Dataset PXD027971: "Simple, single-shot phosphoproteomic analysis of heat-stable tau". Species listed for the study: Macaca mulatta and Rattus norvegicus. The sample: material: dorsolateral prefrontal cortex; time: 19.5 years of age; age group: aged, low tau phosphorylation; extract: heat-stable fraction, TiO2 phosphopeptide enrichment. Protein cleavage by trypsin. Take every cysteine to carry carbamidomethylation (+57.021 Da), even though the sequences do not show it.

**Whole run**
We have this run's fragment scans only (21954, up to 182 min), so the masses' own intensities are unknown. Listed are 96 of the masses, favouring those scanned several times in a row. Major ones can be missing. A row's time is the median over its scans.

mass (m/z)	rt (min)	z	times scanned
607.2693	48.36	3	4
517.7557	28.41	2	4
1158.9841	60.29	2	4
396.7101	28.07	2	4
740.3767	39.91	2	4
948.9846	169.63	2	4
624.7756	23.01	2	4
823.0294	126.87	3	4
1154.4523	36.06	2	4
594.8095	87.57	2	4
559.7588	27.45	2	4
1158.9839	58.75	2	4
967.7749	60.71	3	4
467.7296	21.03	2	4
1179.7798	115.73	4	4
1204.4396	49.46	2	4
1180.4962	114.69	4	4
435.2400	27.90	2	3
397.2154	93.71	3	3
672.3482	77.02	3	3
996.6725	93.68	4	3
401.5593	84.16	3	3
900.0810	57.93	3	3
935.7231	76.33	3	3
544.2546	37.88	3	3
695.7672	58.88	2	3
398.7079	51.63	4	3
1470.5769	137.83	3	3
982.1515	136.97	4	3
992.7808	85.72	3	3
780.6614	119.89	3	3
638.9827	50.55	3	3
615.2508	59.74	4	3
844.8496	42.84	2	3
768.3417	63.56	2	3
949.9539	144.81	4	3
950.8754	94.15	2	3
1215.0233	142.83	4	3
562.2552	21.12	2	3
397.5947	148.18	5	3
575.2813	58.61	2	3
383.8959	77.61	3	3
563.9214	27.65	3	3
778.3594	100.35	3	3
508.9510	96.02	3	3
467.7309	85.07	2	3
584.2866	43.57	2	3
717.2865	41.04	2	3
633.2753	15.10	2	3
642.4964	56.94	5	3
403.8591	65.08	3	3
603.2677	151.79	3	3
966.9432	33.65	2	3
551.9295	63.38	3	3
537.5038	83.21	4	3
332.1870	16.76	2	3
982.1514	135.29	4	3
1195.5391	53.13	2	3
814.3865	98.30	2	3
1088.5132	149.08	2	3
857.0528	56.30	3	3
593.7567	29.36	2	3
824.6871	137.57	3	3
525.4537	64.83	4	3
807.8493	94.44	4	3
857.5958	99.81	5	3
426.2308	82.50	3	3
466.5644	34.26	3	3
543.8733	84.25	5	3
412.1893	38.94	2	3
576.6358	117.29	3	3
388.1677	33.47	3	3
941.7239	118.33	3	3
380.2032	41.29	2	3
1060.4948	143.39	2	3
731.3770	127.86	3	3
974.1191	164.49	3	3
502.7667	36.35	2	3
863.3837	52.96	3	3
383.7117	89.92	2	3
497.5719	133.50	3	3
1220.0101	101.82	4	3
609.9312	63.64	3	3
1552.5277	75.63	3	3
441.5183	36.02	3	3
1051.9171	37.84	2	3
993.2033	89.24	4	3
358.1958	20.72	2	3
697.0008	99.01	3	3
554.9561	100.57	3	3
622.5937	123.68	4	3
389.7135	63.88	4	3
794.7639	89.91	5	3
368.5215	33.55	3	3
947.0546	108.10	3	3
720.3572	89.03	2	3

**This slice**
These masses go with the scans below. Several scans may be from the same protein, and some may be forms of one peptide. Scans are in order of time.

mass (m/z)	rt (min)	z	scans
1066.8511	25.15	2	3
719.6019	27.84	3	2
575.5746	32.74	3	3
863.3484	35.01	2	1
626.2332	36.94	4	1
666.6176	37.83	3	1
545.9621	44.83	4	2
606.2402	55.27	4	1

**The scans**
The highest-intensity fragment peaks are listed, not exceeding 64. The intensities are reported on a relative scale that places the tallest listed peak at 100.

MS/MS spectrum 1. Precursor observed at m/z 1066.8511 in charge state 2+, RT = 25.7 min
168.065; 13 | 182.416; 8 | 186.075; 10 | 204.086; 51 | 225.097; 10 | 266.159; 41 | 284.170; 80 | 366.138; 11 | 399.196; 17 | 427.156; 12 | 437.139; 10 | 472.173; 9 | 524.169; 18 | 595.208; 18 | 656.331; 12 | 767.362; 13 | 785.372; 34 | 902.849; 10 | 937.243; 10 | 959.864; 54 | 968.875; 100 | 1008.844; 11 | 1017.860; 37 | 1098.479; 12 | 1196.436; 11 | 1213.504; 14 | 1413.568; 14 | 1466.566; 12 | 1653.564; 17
Peak identities:
mz,ion
284.170,y2
399.196,y3
656.331,y5
785.372,y6
1196.436,y9
937.243,b8
266.159,y2-H2O
767.362,y6-H2O
1413.568,y12-H3PO4
437.139,b4-H2O
524.169,b5-H3PO4
595.208,b6-H3PO4
1017.860,p-H3PO4++
225.097,int(SH)
Possible identities:
#1 DDSHS(ph)AEDS(ph)EDEKEDHK, 55%
#2 DDS(ph)HSAEDS(ph)EDEKEDHK, 45%
Positional isomers that this scan does not fully resolve.

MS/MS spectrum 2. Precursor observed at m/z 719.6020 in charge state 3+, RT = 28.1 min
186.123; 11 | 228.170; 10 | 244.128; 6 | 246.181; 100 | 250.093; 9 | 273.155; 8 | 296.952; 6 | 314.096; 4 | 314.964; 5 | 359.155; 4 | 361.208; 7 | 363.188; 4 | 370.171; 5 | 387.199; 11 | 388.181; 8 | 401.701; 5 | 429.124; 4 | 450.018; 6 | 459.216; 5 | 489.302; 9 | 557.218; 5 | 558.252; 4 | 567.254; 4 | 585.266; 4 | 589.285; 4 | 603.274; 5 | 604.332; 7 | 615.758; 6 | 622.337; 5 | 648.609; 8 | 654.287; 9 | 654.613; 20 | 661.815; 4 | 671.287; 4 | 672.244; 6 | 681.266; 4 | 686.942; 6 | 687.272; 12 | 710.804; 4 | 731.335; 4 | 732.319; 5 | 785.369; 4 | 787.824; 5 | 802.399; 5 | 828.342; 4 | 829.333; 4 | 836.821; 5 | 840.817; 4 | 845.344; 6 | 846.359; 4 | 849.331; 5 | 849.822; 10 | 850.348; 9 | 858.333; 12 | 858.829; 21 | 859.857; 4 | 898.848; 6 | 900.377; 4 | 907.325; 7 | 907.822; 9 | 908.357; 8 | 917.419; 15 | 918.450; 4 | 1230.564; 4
Peak identities:
mz,ion
246.181,y2
361.208,y3
489.302,y4
604.332,y5
900.377,y7
273.155,b3
387.199,b4
731.335,b7
846.359,b8
228.170,y2-H2O
802.399,y7-H3PO4
401.701,y7-H3PO4++
917.419,y8-H3PO4
459.216,y8-H3PO4++
836.821,y14-H3PO4++
370.171,b4-NH3
585.266,b6-NH3
828.342,b8-H2O
829.333,b8-NH3
849.822,b15-H3PO4++
907.325,b16-H3PO4++
686.942,p-H3PO4+++
186.123,int(GK)
244.128,int(DK)
359.155,int(DKD)
687.272,p-H3PO4+++ iso1
907.822,b16-H3PO4++ iso1
Possible identities:
#1 SGKNSQEDS(ph)EDS(ph)EDKDVK, 95%

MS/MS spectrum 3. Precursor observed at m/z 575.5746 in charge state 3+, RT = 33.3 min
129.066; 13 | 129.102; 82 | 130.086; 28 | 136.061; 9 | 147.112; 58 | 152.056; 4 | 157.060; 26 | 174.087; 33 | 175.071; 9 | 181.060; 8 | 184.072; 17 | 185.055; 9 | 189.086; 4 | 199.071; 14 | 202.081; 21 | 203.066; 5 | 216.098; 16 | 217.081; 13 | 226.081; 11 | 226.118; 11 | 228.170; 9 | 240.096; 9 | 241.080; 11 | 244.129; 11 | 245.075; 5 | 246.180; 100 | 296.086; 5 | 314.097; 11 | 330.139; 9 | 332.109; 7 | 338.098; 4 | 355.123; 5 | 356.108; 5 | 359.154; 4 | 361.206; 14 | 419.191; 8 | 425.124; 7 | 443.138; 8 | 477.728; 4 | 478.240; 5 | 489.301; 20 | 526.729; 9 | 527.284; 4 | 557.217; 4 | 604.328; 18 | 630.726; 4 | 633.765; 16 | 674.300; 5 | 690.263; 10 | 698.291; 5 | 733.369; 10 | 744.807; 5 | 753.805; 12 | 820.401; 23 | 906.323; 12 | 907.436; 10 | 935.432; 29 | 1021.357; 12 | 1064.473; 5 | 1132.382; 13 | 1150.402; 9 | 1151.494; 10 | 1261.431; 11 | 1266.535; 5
Relative to scan 2, this peptide measures about 432.08 Da lighter. The peaks in common include scan 2's y2, y3, y4 and y5.
Peak identities:
mz,ion
147.112,y1
246.180,y2
361.206,y3
489.301,y4
604.328,y5
733.369,y6
820.401,y7
935.432,y8
1064.473,y9
1151.494,y10
1266.535,y11
633.765,y11++
698.291,y12++
202.081,b2
330.139,b3
129.102,y1-H2O
130.086,y1-NH3
228.170,y2-H2O
753.805,y13-NH3++
184.072,b2-H2O
185.055,b2-NH3
174.087,a2
175.071,int(DS-CO)
189.086,int(SE-CO)
199.071,int(SE-H2O)
203.066,int(DS)
216.098,int(SQ)
217.081,int(SE)
244.129,int(DK)
245.075,int(ED)
314.097,int(EDS-H2O)
332.109,int(EDS)
359.154,int(DKD)
Possible identities:
#1 NSQEDSEDSEDKDVK, 99%

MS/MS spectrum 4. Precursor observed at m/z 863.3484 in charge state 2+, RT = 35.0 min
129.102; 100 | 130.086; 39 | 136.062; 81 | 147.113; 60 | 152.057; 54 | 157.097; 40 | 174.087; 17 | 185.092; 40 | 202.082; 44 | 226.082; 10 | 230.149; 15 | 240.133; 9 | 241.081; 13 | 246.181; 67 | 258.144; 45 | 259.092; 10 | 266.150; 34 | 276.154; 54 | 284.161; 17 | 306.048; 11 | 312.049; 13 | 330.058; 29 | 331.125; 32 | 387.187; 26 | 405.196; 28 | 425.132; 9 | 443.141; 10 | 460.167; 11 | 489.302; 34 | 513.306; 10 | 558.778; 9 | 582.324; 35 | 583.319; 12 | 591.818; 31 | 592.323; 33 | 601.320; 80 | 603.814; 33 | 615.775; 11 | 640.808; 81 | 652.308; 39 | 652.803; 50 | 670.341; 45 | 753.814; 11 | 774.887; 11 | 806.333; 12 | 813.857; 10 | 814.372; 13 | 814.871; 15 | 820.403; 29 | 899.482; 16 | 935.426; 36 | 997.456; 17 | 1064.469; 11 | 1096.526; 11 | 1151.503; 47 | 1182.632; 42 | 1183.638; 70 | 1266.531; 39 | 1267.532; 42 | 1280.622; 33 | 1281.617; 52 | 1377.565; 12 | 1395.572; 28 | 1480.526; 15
Against scan 3, this peptide measures about 0.98 Da heavier. The peaks in common include scan 3's y1, y2, y4, y7, y8, y9, y10 and y11. Shifted by that mass: scan 3's b3 to 331.125.
Peak identities:
mz,ion
147.113,y1
246.181,y2
489.302,y4
820.403,y7
935.426,y8
1064.469,y9
1151.503,y10
1266.531,y11
1395.572,y12
806.333,y14++
202.082,b2
331.125,b3
460.167,b4
1480.526,b13
129.102,y1-H2O
130.086,y1-NH3
1377.565,y12-H2O
443.141,b4-NH3
174.087,a2
1267.532,y11 iso1
Possible identities:
#1 NSQ(deam)EDSEDSEDKDVK, 95%

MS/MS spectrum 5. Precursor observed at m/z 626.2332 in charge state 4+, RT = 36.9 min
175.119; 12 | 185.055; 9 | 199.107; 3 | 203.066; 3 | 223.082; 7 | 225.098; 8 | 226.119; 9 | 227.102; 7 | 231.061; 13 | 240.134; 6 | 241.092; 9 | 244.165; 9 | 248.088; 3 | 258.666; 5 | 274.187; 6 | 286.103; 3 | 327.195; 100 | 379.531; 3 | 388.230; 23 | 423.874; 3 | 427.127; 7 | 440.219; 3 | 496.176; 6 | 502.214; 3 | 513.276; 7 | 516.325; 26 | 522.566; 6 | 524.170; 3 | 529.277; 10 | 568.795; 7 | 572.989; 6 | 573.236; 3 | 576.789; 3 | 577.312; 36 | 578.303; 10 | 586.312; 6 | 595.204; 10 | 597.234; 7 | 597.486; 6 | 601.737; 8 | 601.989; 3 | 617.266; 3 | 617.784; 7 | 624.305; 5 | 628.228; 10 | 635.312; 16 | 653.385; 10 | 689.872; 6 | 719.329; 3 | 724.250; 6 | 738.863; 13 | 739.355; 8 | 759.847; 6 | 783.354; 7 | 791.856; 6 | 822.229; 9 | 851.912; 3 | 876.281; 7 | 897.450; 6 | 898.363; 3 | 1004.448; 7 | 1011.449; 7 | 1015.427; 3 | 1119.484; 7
Peak identities:
mz,ion
175.119,y1
274.187,y2
388.230,y3
516.325,y4
258.666,y4++
653.385,y5
327.195,y5++
897.450,y7
513.276,y8++
635.312,y10++
423.874,y10+++
231.061,b2
822.229,b7
568.795,y9-H2O++
791.856,y13-H3PO4++
524.170,b5-H3PO4
595.204,b6-H3PO4
724.250,b7-H3PO4
876.281,b15-H3PO4++
203.066,a2
601.737,p-H3PO4++++
225.098,int(SH)
502.214,int(EDEK)
601.989,p-H3PO4++++ iso1
Possible identities:
#1 DDSHS(ph)AEDS(ph)EDEKEDHKNVR, 60%
#2 DDS(ph)HSAEDS(ph)EDEKEDHKNVR, 40%
Positional isomers that this scan does not fully resolve.

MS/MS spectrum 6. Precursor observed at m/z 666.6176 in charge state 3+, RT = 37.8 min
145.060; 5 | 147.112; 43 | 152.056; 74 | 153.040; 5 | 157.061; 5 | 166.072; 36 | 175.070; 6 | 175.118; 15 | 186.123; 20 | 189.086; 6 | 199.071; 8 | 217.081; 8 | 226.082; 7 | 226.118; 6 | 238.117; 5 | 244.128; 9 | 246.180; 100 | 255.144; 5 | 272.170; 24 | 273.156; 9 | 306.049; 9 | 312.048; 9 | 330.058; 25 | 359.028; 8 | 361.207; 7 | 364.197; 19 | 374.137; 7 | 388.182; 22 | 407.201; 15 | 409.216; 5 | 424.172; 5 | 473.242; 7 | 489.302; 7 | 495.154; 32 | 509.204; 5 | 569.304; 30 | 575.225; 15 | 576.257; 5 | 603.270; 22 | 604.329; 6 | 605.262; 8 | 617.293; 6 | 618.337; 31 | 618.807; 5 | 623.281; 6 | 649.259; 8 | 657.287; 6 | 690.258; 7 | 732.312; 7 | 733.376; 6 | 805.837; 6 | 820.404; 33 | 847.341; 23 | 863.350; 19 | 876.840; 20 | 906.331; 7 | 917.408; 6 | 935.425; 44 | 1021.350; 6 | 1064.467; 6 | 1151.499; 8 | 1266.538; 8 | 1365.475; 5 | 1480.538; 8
Compared with scan 4, this peptide measures about 272.15 Da heavier. Shared peaks include that scan's y1, y2, y4, y7, y8, y9, y10 and y11. Moved by the same mass: scan 4's b3 to 603.270 (b6 here), b4 to 732.312 (b7 here).
Peak identities:
mz,ion
147.112,y1
246.180,y2
361.207,y3
489.302,y4
604.329,y5
733.376,y6
820.404,y7
935.425,y8
1064.467,y9
1151.499,y10
576.257,y10++
1266.538,y11
805.837,y14++
863.350,y15++
145.060,b2
273.156,b3
388.182,b4
603.270,b6
732.312,b7
847.341,b8
424.172,b8++
876.840,b16++
917.408,y8-H2O
255.144,b3-H2O
186.123,int(GK)
189.086,int(SE-CO)
199.071,int(SE-H2O)
217.081,int(SE)
244.128,int(KN(deam))
Possible identities:
#1 SGKN(deam)SQEDSEDSEDKDVK, 99%

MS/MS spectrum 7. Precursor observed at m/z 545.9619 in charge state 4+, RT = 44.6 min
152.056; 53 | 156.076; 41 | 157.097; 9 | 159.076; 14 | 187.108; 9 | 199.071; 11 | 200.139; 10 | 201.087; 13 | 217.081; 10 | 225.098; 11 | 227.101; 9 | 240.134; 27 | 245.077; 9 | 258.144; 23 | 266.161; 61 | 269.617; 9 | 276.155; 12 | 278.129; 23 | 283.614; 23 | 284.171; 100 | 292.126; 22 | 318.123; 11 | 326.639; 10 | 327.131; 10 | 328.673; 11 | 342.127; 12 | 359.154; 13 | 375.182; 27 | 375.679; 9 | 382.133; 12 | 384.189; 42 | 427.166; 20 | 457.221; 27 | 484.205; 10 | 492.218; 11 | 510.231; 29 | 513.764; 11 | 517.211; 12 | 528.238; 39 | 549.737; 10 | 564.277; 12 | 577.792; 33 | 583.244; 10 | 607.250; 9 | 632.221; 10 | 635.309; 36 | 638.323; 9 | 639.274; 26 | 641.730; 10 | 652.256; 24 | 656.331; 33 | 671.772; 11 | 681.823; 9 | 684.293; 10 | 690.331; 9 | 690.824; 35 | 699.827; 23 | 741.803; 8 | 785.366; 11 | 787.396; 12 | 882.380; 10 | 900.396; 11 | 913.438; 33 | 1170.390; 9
Peak identities:
mz,ion
284.171,y2
528.238,y4
656.331,y5
328.673,y5++
785.366,y6
900.396,y7
359.154,b3
583.244,b5
292.126,b5++
266.161,y2-H2O
510.231,y4-H2O
638.323,y5-H2O
384.189,y6-H2O++
882.380,y7-H2O
549.737,y9-H3PO4++
607.250,y10-H3PO4++
671.772,y11-H3PO4++
227.101,b2-NH3
342.127,b3-NH3
283.614,b5-NH3++
652.256,b6-H2O
326.639,b6-H2O++
327.131,b6-NH3++
427.166,b8-NH3++
382.133,int(EDH)
Possible identities:
#1 KDDSHSAEDS(ph)EDEKEDHK, 98%

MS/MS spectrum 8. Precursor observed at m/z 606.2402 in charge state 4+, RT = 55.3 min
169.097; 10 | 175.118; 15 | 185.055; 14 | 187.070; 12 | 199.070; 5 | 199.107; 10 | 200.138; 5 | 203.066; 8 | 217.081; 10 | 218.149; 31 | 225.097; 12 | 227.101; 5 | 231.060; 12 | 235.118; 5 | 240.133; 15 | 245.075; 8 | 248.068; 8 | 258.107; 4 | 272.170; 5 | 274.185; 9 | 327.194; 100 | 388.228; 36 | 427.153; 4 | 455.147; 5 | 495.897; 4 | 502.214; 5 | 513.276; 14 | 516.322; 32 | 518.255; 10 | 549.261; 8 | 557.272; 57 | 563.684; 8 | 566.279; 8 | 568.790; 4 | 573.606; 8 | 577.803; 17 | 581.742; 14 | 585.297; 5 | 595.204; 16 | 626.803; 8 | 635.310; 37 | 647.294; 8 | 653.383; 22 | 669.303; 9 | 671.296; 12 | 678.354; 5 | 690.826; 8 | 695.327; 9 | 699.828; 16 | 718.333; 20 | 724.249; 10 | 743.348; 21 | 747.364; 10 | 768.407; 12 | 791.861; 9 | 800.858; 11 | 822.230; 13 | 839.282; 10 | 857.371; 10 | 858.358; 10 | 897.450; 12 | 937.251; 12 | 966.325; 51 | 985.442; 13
Peak identities:
mz,ion
175.118,y1
274.185,y2
388.228,y3
516.322,y4
653.383,y5
327.194,y5++
768.407,y6
897.450,y7
513.276,y8++
635.310,y10++
699.828,y11++
743.348,y12++
495.897,y12+++
800.858,y13++
231.060,b2
455.147,b4
822.230,b7
937.251,b8
568.790,y9-H2O++
690.826,y11-H2O++
791.861,y13-H2O++
595.204,b6-H3PO4
724.249,b7-H3PO4
839.282,b8-H3PO4
203.066,a2
427.153,a4
581.742,p-H3PO4++++
199.070,int(SE-H2O)
217.081,int(SE)
225.097,int(SH)
245.075,int(ED)
502.214,int(EDEK)
Possible identities:
#1 DDSHS(ph)AEDSEDEKEDHKNVR, 85%
#2 DDS(ph)HSAEDSEDEKEDHKNVR, 15%
Positional isomers that this scan does not fully resolve.

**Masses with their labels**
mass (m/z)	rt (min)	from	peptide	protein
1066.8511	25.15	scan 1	DDSHS(ph)AEDS(ph)EDEKEDHK (site uncertain)	NUCKS1
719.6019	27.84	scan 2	SGKNSQEDS(ph)EDS(ph)EDKDVK	NUCKS1
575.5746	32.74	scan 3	NSQEDSEDSEDKDVK	NUCKS1
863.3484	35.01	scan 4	NSQ(deam)EDSEDSEDKDVK	NUCKS1
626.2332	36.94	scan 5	DDSHS(ph)AEDS(ph)EDEKEDHKNVR (site uncertain)	NUCKS1
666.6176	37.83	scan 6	SGKN(deam)SQEDSEDSEDKDVK	NUCKS1
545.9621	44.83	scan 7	KDDSHSAEDS(ph)EDEKEDHK	NUCKS1
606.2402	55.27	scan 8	DDSHS(ph)AEDSEDEKEDHKNVR (site uncertain)	NUCKS1

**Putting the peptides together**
- Scans 1, 2, 3, 4, 5, 6, 7 and 8: 5 peptides of Nuclear casein kinase and cyclin dependent kinase substrate 1 (NUCKS1, A0A5F7ZFR6). These scans cover residues 55-72 and 75-95 of its 248 residues.